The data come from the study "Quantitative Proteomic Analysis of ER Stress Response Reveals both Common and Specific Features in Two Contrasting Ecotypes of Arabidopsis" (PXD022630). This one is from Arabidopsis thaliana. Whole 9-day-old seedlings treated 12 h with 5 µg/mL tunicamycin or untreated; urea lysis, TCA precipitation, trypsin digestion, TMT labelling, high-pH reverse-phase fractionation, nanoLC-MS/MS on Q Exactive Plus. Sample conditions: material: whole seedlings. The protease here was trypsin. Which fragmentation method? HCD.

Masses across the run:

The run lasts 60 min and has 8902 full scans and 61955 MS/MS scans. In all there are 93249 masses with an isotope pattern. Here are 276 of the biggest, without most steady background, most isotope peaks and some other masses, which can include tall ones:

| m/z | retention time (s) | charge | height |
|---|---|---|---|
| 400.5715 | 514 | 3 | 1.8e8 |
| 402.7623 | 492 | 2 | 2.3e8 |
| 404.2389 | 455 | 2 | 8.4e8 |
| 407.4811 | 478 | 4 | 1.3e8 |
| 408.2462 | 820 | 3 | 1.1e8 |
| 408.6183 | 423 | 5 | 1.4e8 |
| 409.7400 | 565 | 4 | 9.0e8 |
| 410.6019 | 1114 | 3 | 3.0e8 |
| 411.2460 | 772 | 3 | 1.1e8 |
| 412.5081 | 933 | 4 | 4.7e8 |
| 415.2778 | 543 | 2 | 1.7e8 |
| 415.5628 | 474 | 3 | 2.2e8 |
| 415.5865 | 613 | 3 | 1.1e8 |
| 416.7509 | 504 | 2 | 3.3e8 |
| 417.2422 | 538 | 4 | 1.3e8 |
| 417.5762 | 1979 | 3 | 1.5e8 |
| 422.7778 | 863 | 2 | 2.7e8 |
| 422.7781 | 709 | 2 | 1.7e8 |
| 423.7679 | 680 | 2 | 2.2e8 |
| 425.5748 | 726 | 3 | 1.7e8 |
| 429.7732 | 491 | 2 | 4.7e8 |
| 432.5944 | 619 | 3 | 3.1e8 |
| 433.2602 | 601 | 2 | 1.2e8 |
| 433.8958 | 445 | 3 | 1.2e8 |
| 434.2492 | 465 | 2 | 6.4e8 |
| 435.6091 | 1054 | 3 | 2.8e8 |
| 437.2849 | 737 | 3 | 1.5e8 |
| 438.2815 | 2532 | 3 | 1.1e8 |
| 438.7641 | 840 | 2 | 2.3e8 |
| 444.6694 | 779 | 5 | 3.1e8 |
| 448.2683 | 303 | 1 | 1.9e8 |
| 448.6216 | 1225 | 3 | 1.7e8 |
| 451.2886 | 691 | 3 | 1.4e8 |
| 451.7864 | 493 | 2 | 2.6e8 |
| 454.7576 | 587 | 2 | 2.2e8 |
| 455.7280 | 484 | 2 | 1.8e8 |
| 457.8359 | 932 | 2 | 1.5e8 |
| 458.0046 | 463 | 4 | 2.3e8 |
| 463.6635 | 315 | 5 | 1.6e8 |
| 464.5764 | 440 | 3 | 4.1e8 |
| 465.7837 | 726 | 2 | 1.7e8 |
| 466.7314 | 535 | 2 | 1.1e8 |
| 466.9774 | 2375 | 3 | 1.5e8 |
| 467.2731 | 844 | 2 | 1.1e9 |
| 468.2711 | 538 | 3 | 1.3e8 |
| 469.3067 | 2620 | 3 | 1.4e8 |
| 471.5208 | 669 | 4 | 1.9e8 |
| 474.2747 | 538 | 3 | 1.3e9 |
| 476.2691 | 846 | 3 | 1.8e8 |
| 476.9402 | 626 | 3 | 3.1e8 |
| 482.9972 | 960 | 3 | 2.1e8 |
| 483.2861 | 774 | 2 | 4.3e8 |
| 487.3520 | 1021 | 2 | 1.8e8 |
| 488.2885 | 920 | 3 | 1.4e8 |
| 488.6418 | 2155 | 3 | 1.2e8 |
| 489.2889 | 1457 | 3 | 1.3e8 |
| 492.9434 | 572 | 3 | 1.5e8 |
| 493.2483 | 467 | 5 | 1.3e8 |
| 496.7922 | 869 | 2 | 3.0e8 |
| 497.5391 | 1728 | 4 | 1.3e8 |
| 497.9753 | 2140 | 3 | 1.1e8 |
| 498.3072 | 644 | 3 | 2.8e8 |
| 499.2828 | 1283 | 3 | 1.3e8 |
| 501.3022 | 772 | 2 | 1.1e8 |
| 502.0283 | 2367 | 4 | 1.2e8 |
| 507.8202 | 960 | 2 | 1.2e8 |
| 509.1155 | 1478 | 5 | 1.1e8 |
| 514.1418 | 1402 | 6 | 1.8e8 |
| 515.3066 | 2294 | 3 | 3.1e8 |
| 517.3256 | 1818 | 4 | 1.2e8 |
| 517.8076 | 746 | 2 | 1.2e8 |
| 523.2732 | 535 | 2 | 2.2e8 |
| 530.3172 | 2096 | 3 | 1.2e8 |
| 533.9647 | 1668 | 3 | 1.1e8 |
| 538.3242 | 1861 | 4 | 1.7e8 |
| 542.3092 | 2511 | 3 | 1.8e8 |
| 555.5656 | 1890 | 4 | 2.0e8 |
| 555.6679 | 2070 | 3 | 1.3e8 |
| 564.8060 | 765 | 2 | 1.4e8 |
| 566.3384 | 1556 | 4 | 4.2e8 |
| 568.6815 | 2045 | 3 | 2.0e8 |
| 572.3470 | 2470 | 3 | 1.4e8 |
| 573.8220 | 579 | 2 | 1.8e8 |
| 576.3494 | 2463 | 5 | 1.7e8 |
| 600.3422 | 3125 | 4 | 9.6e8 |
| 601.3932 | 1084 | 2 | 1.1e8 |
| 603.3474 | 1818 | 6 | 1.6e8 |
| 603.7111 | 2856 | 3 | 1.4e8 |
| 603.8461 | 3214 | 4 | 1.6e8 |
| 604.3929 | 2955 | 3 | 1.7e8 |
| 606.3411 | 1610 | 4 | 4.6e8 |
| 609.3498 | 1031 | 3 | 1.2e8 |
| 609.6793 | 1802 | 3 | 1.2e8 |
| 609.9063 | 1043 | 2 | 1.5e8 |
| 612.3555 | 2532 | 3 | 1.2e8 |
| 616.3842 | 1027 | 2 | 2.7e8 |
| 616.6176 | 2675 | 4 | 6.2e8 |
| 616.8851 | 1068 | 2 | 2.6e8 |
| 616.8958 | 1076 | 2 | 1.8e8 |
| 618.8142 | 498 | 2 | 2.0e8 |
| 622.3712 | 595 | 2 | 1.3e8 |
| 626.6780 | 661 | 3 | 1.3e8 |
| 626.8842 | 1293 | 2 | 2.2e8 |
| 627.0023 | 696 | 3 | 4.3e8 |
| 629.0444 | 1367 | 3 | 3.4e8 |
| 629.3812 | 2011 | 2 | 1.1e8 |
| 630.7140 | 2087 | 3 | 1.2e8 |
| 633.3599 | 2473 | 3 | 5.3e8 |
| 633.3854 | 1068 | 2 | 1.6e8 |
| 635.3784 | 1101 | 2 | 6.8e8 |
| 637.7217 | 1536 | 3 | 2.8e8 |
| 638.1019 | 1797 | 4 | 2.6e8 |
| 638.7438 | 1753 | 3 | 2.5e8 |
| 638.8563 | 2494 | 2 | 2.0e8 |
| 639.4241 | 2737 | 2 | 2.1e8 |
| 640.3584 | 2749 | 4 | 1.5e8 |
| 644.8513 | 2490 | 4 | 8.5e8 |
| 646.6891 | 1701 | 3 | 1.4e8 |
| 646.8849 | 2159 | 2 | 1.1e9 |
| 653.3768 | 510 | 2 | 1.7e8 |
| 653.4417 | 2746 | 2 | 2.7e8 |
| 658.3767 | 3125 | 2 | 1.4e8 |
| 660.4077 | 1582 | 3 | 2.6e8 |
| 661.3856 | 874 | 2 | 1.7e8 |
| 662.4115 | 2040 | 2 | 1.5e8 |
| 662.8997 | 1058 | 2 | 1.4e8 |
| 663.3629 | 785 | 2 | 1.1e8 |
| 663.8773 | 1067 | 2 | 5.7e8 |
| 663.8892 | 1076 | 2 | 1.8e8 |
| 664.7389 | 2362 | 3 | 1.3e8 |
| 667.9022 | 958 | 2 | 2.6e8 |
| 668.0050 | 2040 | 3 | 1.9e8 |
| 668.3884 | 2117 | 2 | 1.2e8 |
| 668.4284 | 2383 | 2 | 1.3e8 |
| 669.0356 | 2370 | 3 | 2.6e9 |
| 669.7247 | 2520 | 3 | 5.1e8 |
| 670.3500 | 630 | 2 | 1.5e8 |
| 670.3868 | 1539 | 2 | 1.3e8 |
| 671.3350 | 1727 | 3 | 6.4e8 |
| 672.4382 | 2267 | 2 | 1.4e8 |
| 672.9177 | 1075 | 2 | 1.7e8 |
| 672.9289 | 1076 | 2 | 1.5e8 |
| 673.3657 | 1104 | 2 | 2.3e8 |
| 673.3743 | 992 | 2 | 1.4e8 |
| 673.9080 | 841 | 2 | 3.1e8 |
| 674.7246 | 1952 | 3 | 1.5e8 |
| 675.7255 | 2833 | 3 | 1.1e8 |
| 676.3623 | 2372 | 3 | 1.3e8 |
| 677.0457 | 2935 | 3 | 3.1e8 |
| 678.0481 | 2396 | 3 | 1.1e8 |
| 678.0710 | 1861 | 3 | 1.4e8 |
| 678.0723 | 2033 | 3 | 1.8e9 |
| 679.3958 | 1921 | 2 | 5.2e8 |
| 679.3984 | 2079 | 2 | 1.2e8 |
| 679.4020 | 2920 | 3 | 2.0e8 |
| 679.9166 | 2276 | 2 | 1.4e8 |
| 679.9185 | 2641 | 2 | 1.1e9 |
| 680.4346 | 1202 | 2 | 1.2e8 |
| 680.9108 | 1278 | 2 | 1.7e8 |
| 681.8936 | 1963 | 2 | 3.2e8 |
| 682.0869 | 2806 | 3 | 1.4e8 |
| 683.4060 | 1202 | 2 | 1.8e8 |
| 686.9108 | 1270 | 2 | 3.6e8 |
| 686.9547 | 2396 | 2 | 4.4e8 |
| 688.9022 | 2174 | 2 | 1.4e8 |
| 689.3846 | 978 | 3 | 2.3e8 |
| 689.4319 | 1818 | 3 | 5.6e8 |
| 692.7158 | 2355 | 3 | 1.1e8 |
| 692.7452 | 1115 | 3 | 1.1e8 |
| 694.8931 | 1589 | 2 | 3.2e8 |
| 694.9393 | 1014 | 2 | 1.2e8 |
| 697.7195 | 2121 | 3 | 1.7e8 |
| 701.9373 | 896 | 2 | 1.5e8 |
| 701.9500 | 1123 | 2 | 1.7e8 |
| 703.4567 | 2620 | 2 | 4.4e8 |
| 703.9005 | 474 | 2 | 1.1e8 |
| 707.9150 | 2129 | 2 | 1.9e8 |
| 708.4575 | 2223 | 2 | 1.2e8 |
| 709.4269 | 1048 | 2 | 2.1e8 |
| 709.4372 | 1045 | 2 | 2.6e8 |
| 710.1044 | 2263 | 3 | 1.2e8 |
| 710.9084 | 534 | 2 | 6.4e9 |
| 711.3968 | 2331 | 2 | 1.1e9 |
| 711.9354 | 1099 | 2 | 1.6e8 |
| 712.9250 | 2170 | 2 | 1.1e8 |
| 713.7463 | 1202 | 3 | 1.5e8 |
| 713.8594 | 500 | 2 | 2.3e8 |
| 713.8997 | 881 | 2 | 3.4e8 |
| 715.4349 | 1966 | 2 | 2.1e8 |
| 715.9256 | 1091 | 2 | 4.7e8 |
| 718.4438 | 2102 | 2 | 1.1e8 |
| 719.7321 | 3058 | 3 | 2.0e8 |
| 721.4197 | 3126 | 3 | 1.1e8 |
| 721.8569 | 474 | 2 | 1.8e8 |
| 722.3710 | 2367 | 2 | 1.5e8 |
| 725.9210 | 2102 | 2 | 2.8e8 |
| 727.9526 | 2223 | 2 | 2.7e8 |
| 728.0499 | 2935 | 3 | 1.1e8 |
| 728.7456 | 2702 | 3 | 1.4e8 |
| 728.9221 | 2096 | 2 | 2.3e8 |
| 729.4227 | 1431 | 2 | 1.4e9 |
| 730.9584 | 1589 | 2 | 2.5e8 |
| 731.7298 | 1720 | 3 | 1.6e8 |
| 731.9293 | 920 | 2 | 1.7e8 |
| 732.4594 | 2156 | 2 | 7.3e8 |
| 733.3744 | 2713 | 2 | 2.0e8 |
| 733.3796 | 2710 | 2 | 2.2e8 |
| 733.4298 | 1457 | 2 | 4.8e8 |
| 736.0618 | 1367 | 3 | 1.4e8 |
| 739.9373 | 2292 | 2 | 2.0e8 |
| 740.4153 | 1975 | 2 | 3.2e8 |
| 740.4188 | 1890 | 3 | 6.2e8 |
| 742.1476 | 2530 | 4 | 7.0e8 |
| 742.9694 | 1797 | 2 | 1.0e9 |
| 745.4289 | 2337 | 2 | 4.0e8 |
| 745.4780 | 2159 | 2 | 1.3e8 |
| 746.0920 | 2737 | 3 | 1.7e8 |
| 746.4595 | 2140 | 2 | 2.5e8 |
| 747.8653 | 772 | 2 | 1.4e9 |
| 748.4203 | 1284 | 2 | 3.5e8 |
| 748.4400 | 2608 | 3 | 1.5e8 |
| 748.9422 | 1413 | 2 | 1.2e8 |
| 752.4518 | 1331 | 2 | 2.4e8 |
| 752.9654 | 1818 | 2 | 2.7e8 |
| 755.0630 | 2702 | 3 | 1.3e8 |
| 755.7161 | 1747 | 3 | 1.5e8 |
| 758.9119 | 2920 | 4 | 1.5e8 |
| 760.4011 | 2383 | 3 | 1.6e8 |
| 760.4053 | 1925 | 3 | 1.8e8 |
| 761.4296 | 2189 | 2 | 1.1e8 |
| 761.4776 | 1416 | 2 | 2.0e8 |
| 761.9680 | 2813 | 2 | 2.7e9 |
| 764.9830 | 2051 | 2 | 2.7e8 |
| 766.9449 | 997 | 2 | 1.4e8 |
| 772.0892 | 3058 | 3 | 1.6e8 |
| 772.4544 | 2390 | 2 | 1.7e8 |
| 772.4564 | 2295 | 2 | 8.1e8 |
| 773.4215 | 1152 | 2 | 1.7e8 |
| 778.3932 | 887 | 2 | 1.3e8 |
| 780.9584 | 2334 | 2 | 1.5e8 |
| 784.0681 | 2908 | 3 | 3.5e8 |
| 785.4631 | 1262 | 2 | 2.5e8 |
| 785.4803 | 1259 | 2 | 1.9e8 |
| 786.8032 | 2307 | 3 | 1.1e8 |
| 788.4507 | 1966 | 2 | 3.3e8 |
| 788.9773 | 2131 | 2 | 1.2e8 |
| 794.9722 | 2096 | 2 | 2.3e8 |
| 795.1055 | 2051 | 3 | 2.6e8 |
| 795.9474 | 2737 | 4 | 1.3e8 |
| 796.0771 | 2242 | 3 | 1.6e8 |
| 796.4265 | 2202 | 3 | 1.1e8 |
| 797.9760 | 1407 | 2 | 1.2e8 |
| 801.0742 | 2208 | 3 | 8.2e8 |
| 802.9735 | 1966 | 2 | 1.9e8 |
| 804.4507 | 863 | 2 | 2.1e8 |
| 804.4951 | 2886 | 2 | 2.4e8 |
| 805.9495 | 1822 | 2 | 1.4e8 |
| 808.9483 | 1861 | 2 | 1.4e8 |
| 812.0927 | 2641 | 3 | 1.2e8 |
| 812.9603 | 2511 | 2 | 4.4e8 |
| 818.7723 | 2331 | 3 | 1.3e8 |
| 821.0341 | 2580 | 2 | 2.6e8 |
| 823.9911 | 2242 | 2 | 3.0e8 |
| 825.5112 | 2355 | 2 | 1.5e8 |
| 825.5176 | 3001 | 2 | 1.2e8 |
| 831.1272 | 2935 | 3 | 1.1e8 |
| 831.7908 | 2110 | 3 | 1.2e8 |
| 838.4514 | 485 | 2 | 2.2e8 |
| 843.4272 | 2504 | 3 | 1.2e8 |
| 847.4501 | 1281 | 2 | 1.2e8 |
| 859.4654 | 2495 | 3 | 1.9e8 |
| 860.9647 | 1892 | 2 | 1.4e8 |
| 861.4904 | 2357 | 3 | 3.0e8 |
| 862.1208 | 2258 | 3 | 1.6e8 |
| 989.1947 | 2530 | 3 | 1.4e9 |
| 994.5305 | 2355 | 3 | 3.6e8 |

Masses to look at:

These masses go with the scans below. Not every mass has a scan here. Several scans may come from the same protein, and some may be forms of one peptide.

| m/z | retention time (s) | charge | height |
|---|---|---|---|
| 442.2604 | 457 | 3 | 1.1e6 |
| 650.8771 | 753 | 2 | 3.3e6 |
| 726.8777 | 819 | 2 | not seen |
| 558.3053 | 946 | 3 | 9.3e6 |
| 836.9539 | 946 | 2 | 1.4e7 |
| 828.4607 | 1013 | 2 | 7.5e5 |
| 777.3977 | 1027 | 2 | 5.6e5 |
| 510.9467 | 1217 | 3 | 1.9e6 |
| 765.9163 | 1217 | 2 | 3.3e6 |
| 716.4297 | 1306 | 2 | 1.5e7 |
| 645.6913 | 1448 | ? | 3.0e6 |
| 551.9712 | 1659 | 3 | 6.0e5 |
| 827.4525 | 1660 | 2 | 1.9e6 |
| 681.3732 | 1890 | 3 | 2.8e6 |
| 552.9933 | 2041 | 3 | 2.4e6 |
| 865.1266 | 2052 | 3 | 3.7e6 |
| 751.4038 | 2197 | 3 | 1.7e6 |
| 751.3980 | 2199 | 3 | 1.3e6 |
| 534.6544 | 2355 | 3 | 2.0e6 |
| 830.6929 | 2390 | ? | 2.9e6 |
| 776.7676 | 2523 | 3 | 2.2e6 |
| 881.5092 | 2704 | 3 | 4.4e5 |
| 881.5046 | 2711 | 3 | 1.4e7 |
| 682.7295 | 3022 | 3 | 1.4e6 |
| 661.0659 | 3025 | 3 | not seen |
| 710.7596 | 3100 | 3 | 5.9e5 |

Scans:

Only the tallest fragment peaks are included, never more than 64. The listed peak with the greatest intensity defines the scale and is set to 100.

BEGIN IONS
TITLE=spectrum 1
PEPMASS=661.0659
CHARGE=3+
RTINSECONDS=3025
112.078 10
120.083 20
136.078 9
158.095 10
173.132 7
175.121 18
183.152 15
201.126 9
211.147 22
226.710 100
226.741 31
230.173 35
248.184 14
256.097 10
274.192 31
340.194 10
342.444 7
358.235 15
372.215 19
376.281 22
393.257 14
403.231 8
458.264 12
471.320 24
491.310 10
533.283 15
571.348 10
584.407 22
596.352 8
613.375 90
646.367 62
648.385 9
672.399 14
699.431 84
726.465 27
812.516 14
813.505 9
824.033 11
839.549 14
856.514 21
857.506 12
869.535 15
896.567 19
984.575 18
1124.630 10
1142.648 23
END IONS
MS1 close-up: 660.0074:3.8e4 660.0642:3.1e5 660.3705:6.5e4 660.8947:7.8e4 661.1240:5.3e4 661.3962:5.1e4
Putative IDs:
* [TMT6plex]-QILDLGDTGLLPLEVR | near certain
Peak annotations:
- y1-NH3, 158.10
- y1, 175.12
- int LP-CO, 183.15
- int LP, 211.15
- intact tag, 230.17
- y2, 274.19
- int PLE, 340.19
- b1, 358.24
- y3, 403.23
- b2, 471.32
- b3, 584.41
- y5-NH3, 596.35
- y5, 613.38
- b4, 699.43
- y6, 726.47
- b5, 812.52
- y7, 839.55
- b6, 869.54
- y8, 896.57
- b7, 984.58
- b9-H2O, 1124.63
- b9, 1142.65

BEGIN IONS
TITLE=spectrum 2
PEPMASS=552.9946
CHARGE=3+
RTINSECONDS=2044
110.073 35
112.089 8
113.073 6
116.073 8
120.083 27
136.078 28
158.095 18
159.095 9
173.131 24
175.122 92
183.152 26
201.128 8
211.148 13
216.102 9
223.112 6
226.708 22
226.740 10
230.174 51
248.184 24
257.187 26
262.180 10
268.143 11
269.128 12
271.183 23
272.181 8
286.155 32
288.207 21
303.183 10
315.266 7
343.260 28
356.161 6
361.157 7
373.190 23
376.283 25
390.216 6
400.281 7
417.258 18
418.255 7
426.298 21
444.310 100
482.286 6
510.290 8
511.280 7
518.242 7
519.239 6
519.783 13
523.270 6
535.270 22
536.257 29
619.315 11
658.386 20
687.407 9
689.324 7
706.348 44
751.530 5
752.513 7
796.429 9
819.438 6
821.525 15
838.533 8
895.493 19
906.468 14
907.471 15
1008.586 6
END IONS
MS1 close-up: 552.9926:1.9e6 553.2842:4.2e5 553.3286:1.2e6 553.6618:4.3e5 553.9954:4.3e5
Putative IDs:
* [TMT6plex]-LTPPLSISSDELR | near certain
Peak annotations:
- immonium R-NH3, 112.09
- y1-NH3, 158.10
- y1, 175.12
- intact tag, 230.17
- y2-NH3, 271.18
- y2, 288.21
- a1, 315.27
- b1, 343.26
- b2-H2O, 426.30
- b2, 444.31
- y5, 619.32
- y6-NH3, 689.32
- y6, 706.35
- y7, 819.44
- b6, 838.53
- y8, 906.47
- y8 isotope, 907.47

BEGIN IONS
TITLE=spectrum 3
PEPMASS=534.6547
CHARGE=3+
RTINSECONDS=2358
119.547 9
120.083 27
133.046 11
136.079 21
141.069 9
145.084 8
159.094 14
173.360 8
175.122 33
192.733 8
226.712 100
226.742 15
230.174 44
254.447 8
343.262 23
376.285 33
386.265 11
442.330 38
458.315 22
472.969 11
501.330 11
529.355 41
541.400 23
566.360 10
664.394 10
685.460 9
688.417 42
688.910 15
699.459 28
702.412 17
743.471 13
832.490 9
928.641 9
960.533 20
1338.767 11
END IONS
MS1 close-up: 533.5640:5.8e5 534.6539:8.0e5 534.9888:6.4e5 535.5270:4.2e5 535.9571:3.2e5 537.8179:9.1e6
Putative IDs:
* [TMT6plex]-LVVSDC[Carbamidomethyl]GLAALVR | near certain
Peak annotations:
- immonium C(cam), 133.05
- y1, 175.12
- intact tag, 230.17
- b1, 343.26
- b2, 442.33
- y4, 458.32
- y5, 529.36
- b3, 541.40
- y7, 699.46
- b5, 743.47
- b7, 960.53

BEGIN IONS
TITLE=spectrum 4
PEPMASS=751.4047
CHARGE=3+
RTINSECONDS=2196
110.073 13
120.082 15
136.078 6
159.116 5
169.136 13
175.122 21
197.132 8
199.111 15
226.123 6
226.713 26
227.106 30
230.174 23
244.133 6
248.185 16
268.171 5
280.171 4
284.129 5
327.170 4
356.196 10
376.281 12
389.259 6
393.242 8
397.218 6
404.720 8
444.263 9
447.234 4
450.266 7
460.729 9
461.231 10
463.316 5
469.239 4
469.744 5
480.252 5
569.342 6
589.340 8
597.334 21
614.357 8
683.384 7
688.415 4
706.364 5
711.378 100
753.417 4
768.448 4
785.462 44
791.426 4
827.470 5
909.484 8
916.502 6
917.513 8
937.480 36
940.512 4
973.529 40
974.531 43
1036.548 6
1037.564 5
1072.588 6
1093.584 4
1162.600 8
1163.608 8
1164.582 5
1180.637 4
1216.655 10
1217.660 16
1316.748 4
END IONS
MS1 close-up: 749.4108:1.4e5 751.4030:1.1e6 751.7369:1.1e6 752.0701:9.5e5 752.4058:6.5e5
Putative IDs:
* [TMT6plex]-YGFNPEVGSVGMPVAETIR | near certain
Peak annotations:
- immonium F, 120.08
- immonium Y, 136.08
- int PV-CO, 169.14
- y1, 175.12
- int PV, 197.13
- int PE-CO, 199.11
- int VGS-H2O, 226.12
- int PE, 227.11
- intact tag, 230.17
- int VGS, 244.13
- int PVA, 268.17
- y3, 389.26
- b1, 393.24
- int PVAE, 397.22
- b2, 450.27
- a3, 569.34
- y5, 589.34
- b3, 597.33
- a4, 683.38
- y6, 688.42
- b4, 711.38
- y7-NH3, 768.45
- y7, 785.46
- a6, 909.48
- y8, 916.50
- b6, 937.48
- y9, 973.53
- y9 isotope, 974.53
- b7, 1036.55
- b7 isotope, 1037.56
- y10, 1072.59
- b8, 1093.58
- b9-H2O, 1162.60
- b9-H2O isotope, 1163.61
- y12, 1216.66

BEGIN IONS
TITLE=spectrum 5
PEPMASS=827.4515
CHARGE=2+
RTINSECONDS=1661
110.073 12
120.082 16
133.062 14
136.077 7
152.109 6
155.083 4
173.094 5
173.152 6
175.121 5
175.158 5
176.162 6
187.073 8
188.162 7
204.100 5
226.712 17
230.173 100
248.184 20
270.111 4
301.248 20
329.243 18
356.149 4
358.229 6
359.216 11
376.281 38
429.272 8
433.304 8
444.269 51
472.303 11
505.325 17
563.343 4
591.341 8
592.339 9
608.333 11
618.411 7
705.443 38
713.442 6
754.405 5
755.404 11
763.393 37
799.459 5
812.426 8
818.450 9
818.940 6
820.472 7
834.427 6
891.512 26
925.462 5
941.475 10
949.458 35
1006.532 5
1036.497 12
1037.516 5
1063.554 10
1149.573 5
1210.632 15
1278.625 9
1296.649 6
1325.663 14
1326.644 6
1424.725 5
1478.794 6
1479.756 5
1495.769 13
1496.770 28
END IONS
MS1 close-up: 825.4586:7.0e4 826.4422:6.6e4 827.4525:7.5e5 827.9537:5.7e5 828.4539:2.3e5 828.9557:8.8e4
Putative IDs:
* [TMT6plex]-VDFGDADSLEK[TMT6plex] | near certain
Peak annotations:
- immonium F, 120.08
- int DA, 187.07
- intact tag, 230.17
- a1, 301.25
- b1, 329.24
- y1, 376.28
- b2, 444.27
- y2, 505.33
- a3, 563.34
- b3, 591.34
- y3, 618.41
- y4, 705.44
- b5, 763.39
- precursor-H2O(2+), 818.45
- precursor-NH3(2+), 818.94
- y5, 820.47
- b6, 834.43
- y6, 891.51
- b7, 949.46
- y7, 1006.53
- b8, 1036.50
- b8 isotope, 1037.52
- y8, 1063.55
- b9, 1149.57
- y9, 1210.63
- b10, 1278.63
- y10, 1325.66

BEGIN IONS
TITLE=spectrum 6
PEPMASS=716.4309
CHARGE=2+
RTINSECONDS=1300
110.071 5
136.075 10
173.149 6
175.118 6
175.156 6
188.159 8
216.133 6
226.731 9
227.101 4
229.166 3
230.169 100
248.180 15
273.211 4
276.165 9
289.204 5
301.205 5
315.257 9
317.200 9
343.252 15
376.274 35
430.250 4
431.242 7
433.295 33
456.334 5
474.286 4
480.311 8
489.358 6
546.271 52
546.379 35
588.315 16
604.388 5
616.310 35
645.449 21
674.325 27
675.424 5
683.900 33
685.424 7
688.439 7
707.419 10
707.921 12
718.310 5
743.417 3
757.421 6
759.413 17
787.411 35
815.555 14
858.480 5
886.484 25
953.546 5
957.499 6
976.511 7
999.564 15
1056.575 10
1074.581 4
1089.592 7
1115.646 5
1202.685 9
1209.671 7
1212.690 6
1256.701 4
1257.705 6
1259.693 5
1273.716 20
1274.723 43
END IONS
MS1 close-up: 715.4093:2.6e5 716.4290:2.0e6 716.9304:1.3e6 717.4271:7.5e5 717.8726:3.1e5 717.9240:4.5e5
Putative IDs:
* [TMT6plex]-IIDDAELGK[TMT6plex] | very likely
Peak annotations:
- intact tag, 230.17
- a1, 315.26
- b1, 343.25
- y1, 376.27
- y6(2+), 431.24
- y2, 433.30
- b2, 456.33
- y3, 546.38
- y4, 675.42
- precursor-H2O(2+), 707.42
- precursor-NH3(2+), 707.92
- b5, 757.42
- a6, 858.48
- b6, 886.48
- y7, 976.51
- b7, 999.56
- b8, 1056.58
- y8, 1089.59
Apparently also in the isolation window: [TMT6plex]-SNDAGIVLGK[TMT6plex] (2+), giving b3 546.27, y4 645.45, b5 674.33, b6 787.41, y6 815.56, y9 1115.65

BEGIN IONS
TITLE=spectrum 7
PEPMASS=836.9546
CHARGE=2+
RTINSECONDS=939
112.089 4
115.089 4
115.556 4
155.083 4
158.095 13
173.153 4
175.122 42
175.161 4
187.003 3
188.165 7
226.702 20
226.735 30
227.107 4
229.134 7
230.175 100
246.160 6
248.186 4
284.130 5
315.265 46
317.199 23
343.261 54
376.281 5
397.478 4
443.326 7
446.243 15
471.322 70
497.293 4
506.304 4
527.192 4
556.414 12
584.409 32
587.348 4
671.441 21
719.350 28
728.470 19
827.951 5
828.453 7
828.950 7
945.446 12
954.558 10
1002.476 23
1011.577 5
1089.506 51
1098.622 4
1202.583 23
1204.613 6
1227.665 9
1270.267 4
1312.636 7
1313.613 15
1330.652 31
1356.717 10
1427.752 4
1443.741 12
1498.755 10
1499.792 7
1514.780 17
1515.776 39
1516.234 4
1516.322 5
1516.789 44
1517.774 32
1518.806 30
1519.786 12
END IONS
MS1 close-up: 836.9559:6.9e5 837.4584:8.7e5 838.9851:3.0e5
Putative IDs:
* [TMT6plex]-IQISGPEGSEEAAR | near certain
Peak annotations:
- immonium R-NH3, 112.09
- int GP, 155.08
- y1-NH3, 158.10
- y1, 175.12
- int PE, 227.11
- y2-NH3, 229.13
- intact tag, 230.18
- y2, 246.16
- int GPE, 284.13
- a1, 315.27
- y3, 317.20
- b1, 343.26
- a2, 443.33
- y4, 446.24
- b2, 471.32
- a3, 556.41
- b3, 584.41
- b4, 671.44
- y7, 719.35
- b5, 728.47
- precursor-H2O(2+), 827.95
- precursor-NH3(2+), 828.45
- precursor-NH3(2+) isotope, 828.95
- y9, 945.45
- b7, 954.56
- y10, 1002.48
- b8, 1011.58
- y11, 1089.51
- b9, 1098.62
- y12, 1202.58
- b10, 1227.67
- y13-H2O, 1312.64
- y13-NH3, 1313.61
- y13, 1330.65
- b11, 1356.72
- b12, 1427.75

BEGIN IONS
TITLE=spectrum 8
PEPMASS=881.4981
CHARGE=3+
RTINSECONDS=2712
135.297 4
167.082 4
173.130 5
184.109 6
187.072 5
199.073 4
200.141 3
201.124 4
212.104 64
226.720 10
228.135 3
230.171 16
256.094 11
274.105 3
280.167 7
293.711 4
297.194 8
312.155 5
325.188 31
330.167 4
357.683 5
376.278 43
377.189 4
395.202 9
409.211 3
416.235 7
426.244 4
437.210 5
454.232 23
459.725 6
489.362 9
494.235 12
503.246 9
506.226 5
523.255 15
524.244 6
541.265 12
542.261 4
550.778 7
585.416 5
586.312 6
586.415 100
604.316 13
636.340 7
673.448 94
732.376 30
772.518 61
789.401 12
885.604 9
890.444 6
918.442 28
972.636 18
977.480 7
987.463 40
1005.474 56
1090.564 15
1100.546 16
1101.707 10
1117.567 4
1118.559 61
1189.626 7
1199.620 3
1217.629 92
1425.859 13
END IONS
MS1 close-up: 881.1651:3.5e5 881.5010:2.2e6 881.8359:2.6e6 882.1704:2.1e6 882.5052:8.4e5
Putative IDs:
* [TMT6plex]-GESTQGESIVPNIESIVSPIK[TMT6plex] | near certain
Peak annotations:
- int SI-CO, 173.13
- int PN-CO, 184.11
- int GE, 187.07
- int NI-CO, 200.14
- int SI, 201.12
- int PN, 212.10
- int NI, 228.14
- intact tag, 230.17
- int GES-H2O, 256.09
- int GES, 274.11
- y3(2+), 293.71
- int ESI-H2O, 312.16
- int PNI, 325.19
- int ESI, 330.17
- y1, 376.28
- b2, 416.24
- int PNIE, 454.23
- y2, 489.36
- int PNIES, 541.27
- int PNIES isotope, 542.26
- b4-H2O, 586.31
- y3, 586.42
- b4, 604.32
- y4, 673.45
- b5, 732.38
- y5, 772.52
- b6, 789.40
- y6, 885.60
- a7, 890.44
- b7, 918.44
- y7, 972.64
- a8, 977.48
- b8-H2O, 987.46
- b8, 1005.47
- a9, 1090.56
- b9-H2O, 1100.55
- b9, 1118.56
- a10, 1189.63
- b10-H2O, 1199.62
- b10, 1217.63
- y11, 1425.86

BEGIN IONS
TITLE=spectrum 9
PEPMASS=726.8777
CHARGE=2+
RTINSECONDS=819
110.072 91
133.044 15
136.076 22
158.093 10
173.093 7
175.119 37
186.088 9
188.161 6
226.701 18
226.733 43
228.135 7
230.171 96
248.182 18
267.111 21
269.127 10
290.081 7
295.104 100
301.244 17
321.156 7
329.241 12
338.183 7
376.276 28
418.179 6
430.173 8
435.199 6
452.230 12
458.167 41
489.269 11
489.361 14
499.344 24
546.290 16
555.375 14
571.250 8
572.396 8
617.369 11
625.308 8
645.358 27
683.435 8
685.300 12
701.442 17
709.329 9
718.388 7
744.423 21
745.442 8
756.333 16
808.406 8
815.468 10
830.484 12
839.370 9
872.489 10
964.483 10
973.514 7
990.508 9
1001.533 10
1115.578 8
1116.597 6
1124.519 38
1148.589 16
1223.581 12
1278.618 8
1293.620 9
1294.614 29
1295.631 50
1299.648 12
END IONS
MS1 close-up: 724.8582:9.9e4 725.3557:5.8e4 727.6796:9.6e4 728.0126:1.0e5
Putative IDs:
* [TMT6plex]-VC[Carbamidomethyl]GVVAGENYR | very likely
Peak annotations:
- immonium C(cam), 133.04
- immonium Y, 136.08
- y1-NH3, 158.09
- y1, 175.12
- int VAG, 228.14
- intact tag, 230.17
- a1, 301.24
- y2-NH3, 321.16
- b1, 329.24
- y2, 338.18
- y3-NH3, 435.20
- y3, 452.23
- b2, 489.27
- b3, 546.29
- a4, 617.37
- b4, 645.36
- y6, 709.33
- b5, 744.42
- y7, 808.41
- b6, 815.47
- b7, 872.49
- y9, 964.48
- b8, 1001.53
- b9, 1115.58
- b9 isotope, 1116.60
- y10, 1124.52
- b10, 1278.62

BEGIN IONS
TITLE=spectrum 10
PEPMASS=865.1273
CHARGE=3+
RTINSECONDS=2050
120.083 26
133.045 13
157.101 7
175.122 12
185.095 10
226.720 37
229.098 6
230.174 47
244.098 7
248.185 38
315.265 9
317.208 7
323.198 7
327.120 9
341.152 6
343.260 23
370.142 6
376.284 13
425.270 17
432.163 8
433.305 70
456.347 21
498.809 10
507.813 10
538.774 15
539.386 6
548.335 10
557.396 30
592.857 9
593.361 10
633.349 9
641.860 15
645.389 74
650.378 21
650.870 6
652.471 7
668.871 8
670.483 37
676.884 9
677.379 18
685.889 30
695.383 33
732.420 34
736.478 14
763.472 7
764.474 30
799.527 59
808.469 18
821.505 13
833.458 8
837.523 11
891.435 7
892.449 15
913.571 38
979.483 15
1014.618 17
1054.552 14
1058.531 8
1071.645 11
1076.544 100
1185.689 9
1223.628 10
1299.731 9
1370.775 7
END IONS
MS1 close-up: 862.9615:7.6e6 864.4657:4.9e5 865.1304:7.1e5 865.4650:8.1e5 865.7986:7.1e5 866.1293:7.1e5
Putative IDs:
* [TMT6plex]-ILTLENTGNNAFPSC[Carbamidomethyl]SPDGK[TMT6plex] | near certain
Peak annotations:
- immonium F, 120.08
- immonium C(cam), 133.05
- int PS-CO, 157.10
- int PS, 185.10
- int NN, 229.10
- intact tag, 230.17
- int EN, 244.10
- a1, 315.27
- y4(2+), 323.20
- b1, 343.26
- y1, 376.28
- int PSC[Carbamidomethyl]S, 432.16
- y2, 433.31
- b2, 456.35
- y8(2+), 538.77
- b3-H2O, 539.39
- y3, 548.34
- b3, 557.40
- y4, 645.39
- b4-H2O, 652.47
- b4, 670.48
- y5, 732.42
- b5, 799.53
- y6, 892.45
- b6, 913.57
- y7, 979.48
- b7, 1014.62
- y8-H2O, 1058.53
- b8, 1071.65
- y8, 1076.54
- b9, 1185.69
- b10, 1299.73
- b11, 1370.78

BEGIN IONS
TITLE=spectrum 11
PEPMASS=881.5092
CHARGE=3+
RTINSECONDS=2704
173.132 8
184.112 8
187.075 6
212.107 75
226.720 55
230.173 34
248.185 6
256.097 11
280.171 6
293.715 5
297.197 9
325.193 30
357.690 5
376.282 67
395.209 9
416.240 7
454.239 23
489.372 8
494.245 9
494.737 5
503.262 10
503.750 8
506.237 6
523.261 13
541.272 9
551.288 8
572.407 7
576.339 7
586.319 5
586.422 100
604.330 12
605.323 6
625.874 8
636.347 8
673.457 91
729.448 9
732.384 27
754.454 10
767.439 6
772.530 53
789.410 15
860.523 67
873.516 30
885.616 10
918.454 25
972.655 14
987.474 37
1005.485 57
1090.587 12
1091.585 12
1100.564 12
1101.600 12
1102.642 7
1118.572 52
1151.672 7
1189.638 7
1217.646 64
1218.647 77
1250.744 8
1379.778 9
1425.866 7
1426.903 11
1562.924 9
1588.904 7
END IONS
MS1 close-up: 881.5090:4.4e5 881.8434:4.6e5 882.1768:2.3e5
Same precursor as scan 8 and at about the same time. Shared peaks include scan 8's y2, y3, y3(2+), y4, y5, y6, y7 and y11.
Putative IDs:
* [TMT6plex]-GESTQGESIVPNIESIVSPIK[TMT6plex] | near certain
Peak annotations:
- int PN-CO, 184.11
- int GE, 187.08
- int PN, 212.11
- intact tag, 230.17
- y3(2+), 293.72
- int PNI, 325.19
- y1, 376.28
- b2, 416.24
- int PNIE, 454.24
- y2, 489.37
- int PNIES, 541.27
- b4-H2O, 586.32
- y3, 586.42
- b4, 604.33
- b4 isotope, 605.32
- y4, 673.46
- b5, 732.38
- y12-NH3(2+), 754.45
- y5, 772.53
- b6, 789.41
- y6, 885.62
- b7, 918.45
- y7, 972.66
- b8-H2O, 987.47
- b8, 1005.49
- a9, 1090.59
- a9 isotope, 1091.59
- b9-H2O, 1100.56
- b9, 1118.57
- a10, 1189.64
- b10, 1217.65
- b10 isotope, 1218.65
- y11, 1425.87

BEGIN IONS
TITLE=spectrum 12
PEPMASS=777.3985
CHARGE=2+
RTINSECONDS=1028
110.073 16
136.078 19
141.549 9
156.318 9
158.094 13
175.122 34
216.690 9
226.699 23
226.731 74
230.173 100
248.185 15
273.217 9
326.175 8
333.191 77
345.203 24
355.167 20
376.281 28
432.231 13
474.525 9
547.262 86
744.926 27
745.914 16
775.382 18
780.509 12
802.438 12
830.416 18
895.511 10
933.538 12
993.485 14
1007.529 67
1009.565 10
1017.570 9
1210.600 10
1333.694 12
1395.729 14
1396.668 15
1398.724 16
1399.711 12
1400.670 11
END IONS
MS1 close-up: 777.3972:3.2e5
Putative IDs:
* [TMT6plex]-DSDPSVYLDGTR | near certain
Peak annotations:
- immonium Y, 136.08
- y1-NH3, 158.09
- y1, 175.12
- intact tag, 230.17
- y3, 333.19
- b1, 345.20
- b2, 432.23
- b3, 547.26
- b6, 830.42
- b7, 993.49
- y9, 1007.53

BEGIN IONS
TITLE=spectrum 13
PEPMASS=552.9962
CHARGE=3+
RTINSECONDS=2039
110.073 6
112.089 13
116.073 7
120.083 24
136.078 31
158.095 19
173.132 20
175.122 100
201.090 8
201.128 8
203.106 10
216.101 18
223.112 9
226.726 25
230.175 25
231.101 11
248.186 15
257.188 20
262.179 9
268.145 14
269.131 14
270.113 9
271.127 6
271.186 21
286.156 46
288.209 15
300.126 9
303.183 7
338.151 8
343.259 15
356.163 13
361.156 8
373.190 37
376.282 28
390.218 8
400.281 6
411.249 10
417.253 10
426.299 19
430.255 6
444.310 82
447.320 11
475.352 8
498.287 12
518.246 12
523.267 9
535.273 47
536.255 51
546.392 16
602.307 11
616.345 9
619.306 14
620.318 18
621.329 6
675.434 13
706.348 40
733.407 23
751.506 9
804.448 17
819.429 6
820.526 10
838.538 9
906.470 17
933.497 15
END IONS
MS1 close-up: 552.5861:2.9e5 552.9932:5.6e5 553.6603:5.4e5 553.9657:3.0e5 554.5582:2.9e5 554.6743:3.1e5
Same precursor as scan 2 and at about the same time. Recurring here: that scan's b1, b2, b6, y1, y2, y6, y7 and y8.
Putative IDs:
* [TMT6plex]-LTPPLSISSDELR | near certain
Peak annotations:
- immonium R-NH3, 112.09
- y1-NH3, 158.10
- y1, 175.12
- intact tag, 230.18
- y2, 288.21
- b1, 343.26
- y3, 417.25
- b2-H2O, 426.30
- b2, 444.31
- y6, 706.35
- b5, 751.51
- y7, 819.43
- b6-H2O, 820.53
- b6, 838.54
- y8, 906.47

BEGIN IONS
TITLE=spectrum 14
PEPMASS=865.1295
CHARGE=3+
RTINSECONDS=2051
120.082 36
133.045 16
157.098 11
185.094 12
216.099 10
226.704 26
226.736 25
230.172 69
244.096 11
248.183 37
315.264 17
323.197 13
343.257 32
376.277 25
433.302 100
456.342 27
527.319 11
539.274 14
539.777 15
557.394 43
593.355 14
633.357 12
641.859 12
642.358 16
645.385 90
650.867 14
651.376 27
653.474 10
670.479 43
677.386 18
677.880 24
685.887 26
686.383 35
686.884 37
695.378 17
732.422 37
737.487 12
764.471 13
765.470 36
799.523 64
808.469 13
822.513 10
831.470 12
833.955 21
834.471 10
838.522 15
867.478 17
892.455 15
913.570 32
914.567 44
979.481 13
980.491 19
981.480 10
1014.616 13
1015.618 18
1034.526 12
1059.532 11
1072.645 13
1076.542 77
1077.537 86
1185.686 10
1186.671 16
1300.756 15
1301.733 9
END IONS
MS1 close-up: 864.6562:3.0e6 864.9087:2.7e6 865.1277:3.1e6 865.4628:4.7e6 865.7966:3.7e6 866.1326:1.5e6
The same precursor as scan 10 and at about the same time. Recurring here: scan 10's y1, y2, y4, y4(2+), y5, y6, y7 and y8.
Putative IDs:
* [TMT6plex]-ILTLENTGNNAFPSC[Carbamidomethyl]SPDGK[TMT6plex] | near certain
Peak annotations:
- immonium F, 120.08
- immonium C(cam), 133.05
- int PS-CO, 157.10
- int PS, 185.09
- int NT, 216.10
- intact tag, 230.17
- int EN, 244.10
- a1, 315.26
- y4(2+), 323.20
- b1, 343.26
- y1, 376.28
- y2, 433.30
- b2, 456.34
- b3, 557.39
- y4, 645.39
- b4, 670.48
- y5, 732.42
- b5, 799.52
- y6, 892.46
- b6, 913.57
- y7, 979.48
- b7, 1014.62
- y8, 1076.54
- y8 isotope, 1077.54
- b9, 1185.69

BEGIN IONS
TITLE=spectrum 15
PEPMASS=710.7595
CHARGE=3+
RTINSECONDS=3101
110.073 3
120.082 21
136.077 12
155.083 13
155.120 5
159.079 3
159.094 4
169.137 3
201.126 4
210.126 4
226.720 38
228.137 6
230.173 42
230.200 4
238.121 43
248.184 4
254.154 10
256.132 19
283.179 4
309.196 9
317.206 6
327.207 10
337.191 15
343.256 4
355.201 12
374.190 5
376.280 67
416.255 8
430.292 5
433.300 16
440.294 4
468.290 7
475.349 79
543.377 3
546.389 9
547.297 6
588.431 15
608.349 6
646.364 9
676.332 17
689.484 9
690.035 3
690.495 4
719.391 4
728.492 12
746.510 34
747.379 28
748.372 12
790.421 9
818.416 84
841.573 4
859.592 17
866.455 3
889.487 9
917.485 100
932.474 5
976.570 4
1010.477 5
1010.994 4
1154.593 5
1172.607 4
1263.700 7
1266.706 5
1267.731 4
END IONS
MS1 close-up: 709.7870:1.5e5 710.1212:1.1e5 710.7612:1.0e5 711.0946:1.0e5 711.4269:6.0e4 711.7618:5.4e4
Putative IDs:
* [TMT6plex]-WMEAAVPGTVLGTLVK[TMT6plex] | near certain
Peak annotations:
- int PG, 155.08
- int GT, 159.08
- immonium W, 159.09
- int TV, 201.13
- intact tag, 230.17
- int PGT-H2O, 238.12
- int VPG, 254.15
- int PGT, 256.13
- int VPGT, 355.20
- y1, 376.28
- b1, 416.26
- int PGTVL, 468.29
- y2, 475.35
- b2, 547.30
- y3, 588.43
- y4, 689.48
- y4 isotope, 690.50
- a4, 719.39
- y5-H2O, 728.49
- y5, 746.51
- b4, 747.38
- b4 isotope, 748.37
- a5, 790.42
- b5, 818.42
- y6-H2O, 841.57
- y6, 859.59
- a6, 889.49
- b6, 917.49
- b9-H2O, 1154.59
- b9, 1172.61

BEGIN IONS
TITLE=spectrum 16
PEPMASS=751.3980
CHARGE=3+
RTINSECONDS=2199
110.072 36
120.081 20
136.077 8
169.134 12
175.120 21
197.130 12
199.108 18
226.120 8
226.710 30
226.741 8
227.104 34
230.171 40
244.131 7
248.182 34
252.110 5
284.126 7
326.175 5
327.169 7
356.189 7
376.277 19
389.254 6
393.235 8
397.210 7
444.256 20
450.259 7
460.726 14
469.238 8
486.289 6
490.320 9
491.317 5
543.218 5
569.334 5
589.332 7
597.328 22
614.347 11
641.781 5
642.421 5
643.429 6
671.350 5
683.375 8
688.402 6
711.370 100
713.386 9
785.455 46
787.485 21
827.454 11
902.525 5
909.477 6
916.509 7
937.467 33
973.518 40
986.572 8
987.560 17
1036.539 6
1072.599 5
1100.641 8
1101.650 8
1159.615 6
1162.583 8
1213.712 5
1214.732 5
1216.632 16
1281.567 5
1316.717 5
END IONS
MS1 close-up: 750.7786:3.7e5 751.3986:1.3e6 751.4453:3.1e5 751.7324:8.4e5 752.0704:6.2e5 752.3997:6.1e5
The same precursor as scan 4 and at about the same time. Shared peaks include scan 4's y3, y5, y6, y7, y8, y9, y10 and y12.
Putative IDs:
* [TMT6plex]-YGFNPEVGSVGMPVAETIR | near certain
Peak annotations:
- immonium F, 120.08
- immonium Y, 136.08
- int PV-CO, 169.13
- y1, 175.12
- int PV, 197.13
- int PE-CO, 199.11
- int VGS-H2O, 226.12
- int PE, 227.10
- intact tag, 230.17
- int VGS, 244.13
- int PEV, 326.18
- y3, 389.25
- b1, 393.24
- int PVAE, 397.21
- b2, 450.26
- a3, 569.33
- y5, 589.33
- b3, 597.33
- a4, 683.38
- y6, 688.40
- b4, 711.37
- y7, 785.46
- a6, 909.48
- y8, 916.51
- b6, 937.47
- y9, 973.52
- b7, 1036.54
- y10, 1072.60
- y11, 1159.62
- b9-H2O, 1162.58
- y12, 1216.63

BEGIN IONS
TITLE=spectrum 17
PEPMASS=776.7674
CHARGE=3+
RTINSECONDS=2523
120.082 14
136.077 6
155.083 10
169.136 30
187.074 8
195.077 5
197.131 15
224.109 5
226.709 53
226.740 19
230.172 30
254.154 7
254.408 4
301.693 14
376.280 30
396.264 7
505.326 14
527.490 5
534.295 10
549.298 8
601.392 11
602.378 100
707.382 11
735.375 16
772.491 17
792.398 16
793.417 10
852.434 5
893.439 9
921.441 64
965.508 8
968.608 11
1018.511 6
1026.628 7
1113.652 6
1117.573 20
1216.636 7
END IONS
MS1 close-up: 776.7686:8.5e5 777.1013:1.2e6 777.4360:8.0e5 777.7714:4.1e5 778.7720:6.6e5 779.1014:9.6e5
Putative IDs:
* [TMT6plex]-DFGWGEPVVSGPVGLPEK[TMT6plex] | near certain
Peak annotations:
- immonium F, 120.08
- int GP, 155.08
- int PV-CO, 169.14
- int GE, 187.07
- int PV, 197.13
- intact tag, 230.17
- int GPV, 254.15
- y3(2+), 301.69
- y1, 376.28
- y2, 505.33
- b3, 549.30
- y3, 602.38
- a4, 707.38
- b4, 735.38
- y5, 772.49
- b5, 792.40
- a6, 893.44
- b6, 921.44
- y7, 968.61
- b8, 1117.57
- b9, 1216.64

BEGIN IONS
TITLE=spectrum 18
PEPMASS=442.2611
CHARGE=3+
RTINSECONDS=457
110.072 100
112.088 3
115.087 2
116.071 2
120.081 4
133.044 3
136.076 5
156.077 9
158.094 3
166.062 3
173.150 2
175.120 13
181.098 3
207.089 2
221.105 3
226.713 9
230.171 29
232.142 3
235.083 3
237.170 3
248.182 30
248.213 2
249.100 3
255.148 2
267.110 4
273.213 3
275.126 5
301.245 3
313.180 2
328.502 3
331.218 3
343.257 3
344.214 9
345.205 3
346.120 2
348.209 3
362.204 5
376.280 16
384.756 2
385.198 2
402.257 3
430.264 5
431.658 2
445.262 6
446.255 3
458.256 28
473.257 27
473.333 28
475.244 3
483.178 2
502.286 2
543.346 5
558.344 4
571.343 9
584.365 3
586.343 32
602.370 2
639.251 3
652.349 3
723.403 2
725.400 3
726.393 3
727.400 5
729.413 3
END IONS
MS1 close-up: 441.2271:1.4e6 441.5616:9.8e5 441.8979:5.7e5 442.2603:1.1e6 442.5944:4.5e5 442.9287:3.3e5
Putative IDs:
* [TMT6plex]-NEIHEPK[TMT6plex] | very likely
Peak annotations:
- immonium H, 110.07
- intact tag, 230.17
- y2(2+), 237.17
- int HE-H2O, 249.10
- int HE, 267.11
- b1, 344.21
- b4(2+), 362.20
- y1, 376.28
- a2, 445.26
- b2, 473.26
- y2, 473.33
- b6(2+), 475.24
- a3, 558.34
- y3-H2O, 584.37
- b3, 586.34
- y3, 602.37
- b4, 723.40

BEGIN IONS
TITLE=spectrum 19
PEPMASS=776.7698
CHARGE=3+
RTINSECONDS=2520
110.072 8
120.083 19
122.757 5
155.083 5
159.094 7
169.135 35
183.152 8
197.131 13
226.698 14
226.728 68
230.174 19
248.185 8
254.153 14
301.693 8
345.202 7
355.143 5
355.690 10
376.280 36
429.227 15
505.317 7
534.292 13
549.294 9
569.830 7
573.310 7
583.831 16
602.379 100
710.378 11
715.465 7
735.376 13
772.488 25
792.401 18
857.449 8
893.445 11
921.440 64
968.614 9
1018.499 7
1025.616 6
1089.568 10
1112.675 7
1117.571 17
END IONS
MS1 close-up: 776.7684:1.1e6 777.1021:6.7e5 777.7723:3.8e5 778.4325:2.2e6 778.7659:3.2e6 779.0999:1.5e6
Same precursor as scan 17 and at about the same time. Shared peaks include scan 17's b5, b6, b8, y1, y3, y3(2+), y5 and y7.
Putative IDs:
* [TMT6plex]-DFGWGEPVVSGPVGLPEK[TMT6plex] | near certain
Peak annotations:
- immonium F, 120.08
- int GP, 155.08
- immonium W, 159.09
- int PV-CO, 169.14
- int PV, 197.13
- intact tag, 230.17
- int GPV, 254.15
- y3(2+), 301.69
- b1, 345.20
- y1, 376.28
- b3, 549.29
- y3, 602.38
- y4, 715.47
- b4, 735.38
- y5, 772.49
- b5, 792.40
- a6, 893.45
- b6, 921.44
- y7, 968.61
- b7, 1018.50
- a8, 1089.57
- y9, 1112.68
- b8, 1117.57

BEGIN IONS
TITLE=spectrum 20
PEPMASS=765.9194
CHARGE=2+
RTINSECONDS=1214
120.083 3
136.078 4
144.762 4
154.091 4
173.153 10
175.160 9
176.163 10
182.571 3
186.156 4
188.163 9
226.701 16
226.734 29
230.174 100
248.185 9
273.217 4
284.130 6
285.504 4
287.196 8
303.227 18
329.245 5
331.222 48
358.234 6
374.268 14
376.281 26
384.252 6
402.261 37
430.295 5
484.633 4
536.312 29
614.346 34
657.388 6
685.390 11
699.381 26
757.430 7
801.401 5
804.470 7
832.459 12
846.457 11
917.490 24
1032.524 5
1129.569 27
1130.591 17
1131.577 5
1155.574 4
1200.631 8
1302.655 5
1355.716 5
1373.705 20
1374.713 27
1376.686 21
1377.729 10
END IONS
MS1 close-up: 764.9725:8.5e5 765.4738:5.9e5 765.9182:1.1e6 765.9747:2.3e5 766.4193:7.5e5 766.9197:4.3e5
Putative IDs:
* [TMT6plex]-TAPDAFYC[Carbamidomethyl]K[TMT6plex] | near certain
Peak annotations:
- immonium F, 120.08
- immonium Y, 136.08
- intact tag, 230.17
- int APD, 284.13
- a1, 303.23
- b1, 331.22
- a2, 374.27
- y1, 376.28
- b2-H2O, 384.25
- b2, 402.26
- y2, 536.31
- b4, 614.35
- a5, 657.39
- b5, 685.39
- y3, 699.38
- a6, 804.47
- b6, 832.46
- y4, 846.46
- y5, 917.49
- y6, 1032.52
- y7, 1129.57
- b8, 1155.57
- y8, 1200.63

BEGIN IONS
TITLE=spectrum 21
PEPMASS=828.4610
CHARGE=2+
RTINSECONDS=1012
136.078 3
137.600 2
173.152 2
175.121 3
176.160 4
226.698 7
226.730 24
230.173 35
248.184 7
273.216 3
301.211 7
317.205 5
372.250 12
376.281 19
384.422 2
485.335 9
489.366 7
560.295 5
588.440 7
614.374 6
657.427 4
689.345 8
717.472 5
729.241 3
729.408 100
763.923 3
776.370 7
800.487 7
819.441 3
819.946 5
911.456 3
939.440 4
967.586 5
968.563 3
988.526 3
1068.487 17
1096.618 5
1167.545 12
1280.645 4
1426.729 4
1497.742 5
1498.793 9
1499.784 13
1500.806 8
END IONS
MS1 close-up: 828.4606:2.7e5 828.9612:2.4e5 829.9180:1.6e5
Putative IDs:
* [TMT6plex]-SNEESYEVIK[TMT6plex] | near certain
Peak annotations:
- immonium Y, 136.08
- intact tag, 230.17
- b1, 317.21
- y1, 376.28
- y2, 489.37
- b3, 560.30
- y3, 588.44
- b4, 689.35
- y4, 717.47
- b5, 776.37
- precursor-H2O(2+), 819.44
- precursor-NH3(2+), 819.95
- b6, 939.44
- y6, 967.59
- b7, 1068.49
- y7, 1096.62
- b8, 1167.55
- b9, 1280.65

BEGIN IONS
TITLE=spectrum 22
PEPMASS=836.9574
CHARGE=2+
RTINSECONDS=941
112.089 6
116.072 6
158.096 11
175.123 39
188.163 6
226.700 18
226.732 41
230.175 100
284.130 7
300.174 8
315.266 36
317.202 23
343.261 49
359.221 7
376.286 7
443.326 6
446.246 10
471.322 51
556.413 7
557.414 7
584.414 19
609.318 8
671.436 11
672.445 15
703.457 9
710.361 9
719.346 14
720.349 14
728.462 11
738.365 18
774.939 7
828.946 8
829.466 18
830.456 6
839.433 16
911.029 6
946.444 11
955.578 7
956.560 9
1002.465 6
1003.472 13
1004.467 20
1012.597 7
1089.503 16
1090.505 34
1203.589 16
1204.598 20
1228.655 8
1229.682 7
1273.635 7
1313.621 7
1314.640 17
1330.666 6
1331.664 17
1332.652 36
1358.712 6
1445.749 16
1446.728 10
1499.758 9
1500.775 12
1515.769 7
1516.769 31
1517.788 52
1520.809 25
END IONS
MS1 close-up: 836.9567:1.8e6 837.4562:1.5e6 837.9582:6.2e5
Same precursor as scan 7 and at about the same time. Recurring here: that scan's b5, y1, y3, y4, y7, y10, y11 and y13.
Putative IDs:
* [TMT6plex]-IQISGPEGSEEAAR | near certain
Peak annotations:
- immonium R-NH3, 112.09
- y1-NH3, 158.10
- y1, 175.12
- intact tag, 230.18
- int GPE, 284.13
- y3-NH3, 300.17
- a1, 315.27
- y3, 317.20
- b1, 343.26
- a2, 443.33
- y4, 446.25
- b2, 471.32
- a3, 556.41
- b3, 584.41
- b4, 671.44
- y7, 719.35
- b5, 728.46
- y10, 1002.47
- y11, 1089.50
- y13-NH3, 1313.62
- y13, 1330.67

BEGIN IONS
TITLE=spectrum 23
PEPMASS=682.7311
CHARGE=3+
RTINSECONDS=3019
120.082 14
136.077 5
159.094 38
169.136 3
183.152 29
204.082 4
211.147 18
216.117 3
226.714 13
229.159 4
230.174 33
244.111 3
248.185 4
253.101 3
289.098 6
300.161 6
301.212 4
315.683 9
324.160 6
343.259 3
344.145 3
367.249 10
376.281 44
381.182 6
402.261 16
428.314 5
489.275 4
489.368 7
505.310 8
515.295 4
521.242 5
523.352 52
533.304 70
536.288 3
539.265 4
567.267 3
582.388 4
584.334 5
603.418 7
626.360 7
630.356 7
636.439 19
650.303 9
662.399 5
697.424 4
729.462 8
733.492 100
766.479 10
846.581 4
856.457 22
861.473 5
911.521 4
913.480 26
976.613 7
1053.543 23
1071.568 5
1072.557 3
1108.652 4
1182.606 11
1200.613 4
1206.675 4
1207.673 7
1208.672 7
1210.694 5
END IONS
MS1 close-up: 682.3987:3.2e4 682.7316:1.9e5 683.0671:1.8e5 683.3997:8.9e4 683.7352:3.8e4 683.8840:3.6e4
Putative IDs:
* [TMT6plex]-ATMPPEGWTIPLFK[TMT6plex] | near certain
Peak annotations:
- immonium F, 120.08
- immonium W, 159.09
- int IP-CO, 183.15
- int IP, 211.15
- int GW-CO, 216.12
- intact tag, 230.17
- int GW, 244.11
- b1, 301.21
- int PPE, 324.16
- y4(2+), 367.25
- y1, 376.28
- int PPEG, 381.18
- b2, 402.26
- a3, 505.31
- b3-H2O, 515.30
- y2, 523.35
- b3, 533.30
- int PPEGW, 567.27
- b4, 630.36
- y3, 636.44
- y4, 733.49
- y5, 846.58
- b6, 856.46
- b7, 913.48
- b9-H2O, 1182.61
- b9, 1200.61

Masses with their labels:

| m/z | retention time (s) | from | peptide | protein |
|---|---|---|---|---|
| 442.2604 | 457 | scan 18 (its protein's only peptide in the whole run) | [TMT6plex]-NEIHEPK[TMT6plex] | hypothetical protein (A0A7G2FBZ4) (rests on one peptide) |
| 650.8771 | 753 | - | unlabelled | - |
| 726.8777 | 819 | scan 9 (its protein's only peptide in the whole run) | [TMT6plex]-VC[Carbamidomethyl]GVVAGENYR | RIBF1 (or a close relative) (rests on one peptide) |
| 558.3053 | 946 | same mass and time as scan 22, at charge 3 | [TMT6plex]-IQISGPEGSEEAAR | hypothetical protein (A0A7G2F0P1) |
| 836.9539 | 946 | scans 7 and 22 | [TMT6plex]-IQISGPEGSEEAAR | hypothetical protein (A0A7G2F0P1) |
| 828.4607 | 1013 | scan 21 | [TMT6plex]-SNEESYEVIK[TMT6plex] | FACT |
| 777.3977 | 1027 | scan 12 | [TMT6plex]-DSDPSVYLDGTR | EBM |
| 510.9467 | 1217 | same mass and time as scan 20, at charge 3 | [TMT6plex]-TAPDAFYC[Carbamidomethyl]K[TMT6plex] | ALAAT2 |
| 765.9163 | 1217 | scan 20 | [TMT6plex]-TAPDAFYC[Carbamidomethyl]K[TMT6plex] | ALAAT2 |
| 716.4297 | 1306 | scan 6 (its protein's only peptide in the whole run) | [TMT6plex]-IIDDAELGK[TMT6plex] | ATRX (rests on one peptide) |
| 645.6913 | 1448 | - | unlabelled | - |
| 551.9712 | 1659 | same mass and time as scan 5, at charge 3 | [TMT6plex]-VDFGDADSLEK[TMT6plex] | DELTA-OAT |
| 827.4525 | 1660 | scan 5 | [TMT6plex]-VDFGDADSLEK[TMT6plex] | DELTA-OAT |
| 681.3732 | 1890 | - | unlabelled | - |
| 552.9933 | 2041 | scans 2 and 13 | [TMT6plex]-LTPPLSISSDELR | DELTA-OAT |
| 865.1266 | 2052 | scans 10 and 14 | [TMT6plex]-ILTLENTGNNAFPSC[Carbamidomethyl]SPDGK[TMT6plex] | hypothetical protein (A0A7G2F0P1) |
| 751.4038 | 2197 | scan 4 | [TMT6plex]-YGFNPEVGSVGMPVAETIR | EBM |
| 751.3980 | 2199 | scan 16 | [TMT6plex]-YGFNPEVGSVGMPVAETIR | EBM |
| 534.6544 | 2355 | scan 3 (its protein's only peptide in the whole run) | [TMT6plex]-LVVSDC[Carbamidomethyl]GLAALVR | RFC5 (rests on one peptide) |
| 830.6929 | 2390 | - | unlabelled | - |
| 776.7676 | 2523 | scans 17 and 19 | [TMT6plex]-DFGWGEPVVSGPVGLPEK[TMT6plex] | FACT |
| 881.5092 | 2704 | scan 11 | [TMT6plex]-GESTQGESIVPNIESIVSPIK[TMT6plex] | hypothetical protein (A0A7G2F0P1) |
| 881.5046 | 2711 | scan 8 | [TMT6plex]-GESTQGESIVPNIESIVSPIK[TMT6plex] | hypothetical protein (A0A7G2F0P1) |
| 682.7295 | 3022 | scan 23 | [TMT6plex]-ATMPPEGWTIPLFK[TMT6plex] | EBM |
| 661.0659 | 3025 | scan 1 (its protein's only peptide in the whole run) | [TMT6plex]-QILDLGDTGLLPLEVR | SBP3 (rests on one peptide) |
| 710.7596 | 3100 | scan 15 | [TMT6plex]-WMEAAVPGTVLGTLVK[TMT6plex] | EBM |

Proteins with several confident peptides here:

- Scans 2, 5 and 13: 2 peptides of Ornithine aminotransferase, mitochondrial (DELTA-OAT, Q9FNK4). These scans cover residues 207-217 and 421-433 of its 475 residues.
- Scans 4, 12, 15, 16 and 23: 4 peptides of Mannosylglycoprotein endo-beta-mannosidase (EBM, Q75W54). These scans cover residues 42-57, 494-505 and 544-576 of its 944 residues.
- Scans 7, 8, 10, 11, 14 and 22: 3 peptides of hypothetical protein (AT9943_LOCUS14584, A0A7G2F0P1). These scans cover residues 313-333, 438-457 and 538-551 of its 1947 residues.
- Scans 17, 19 and 21: 2 peptides of Fatty alcohol:caffeoyl-CoA acyltransferase (FACT, Q9FFQ7). These scans cover residues 53-62 and 374-391 of its 426 residues.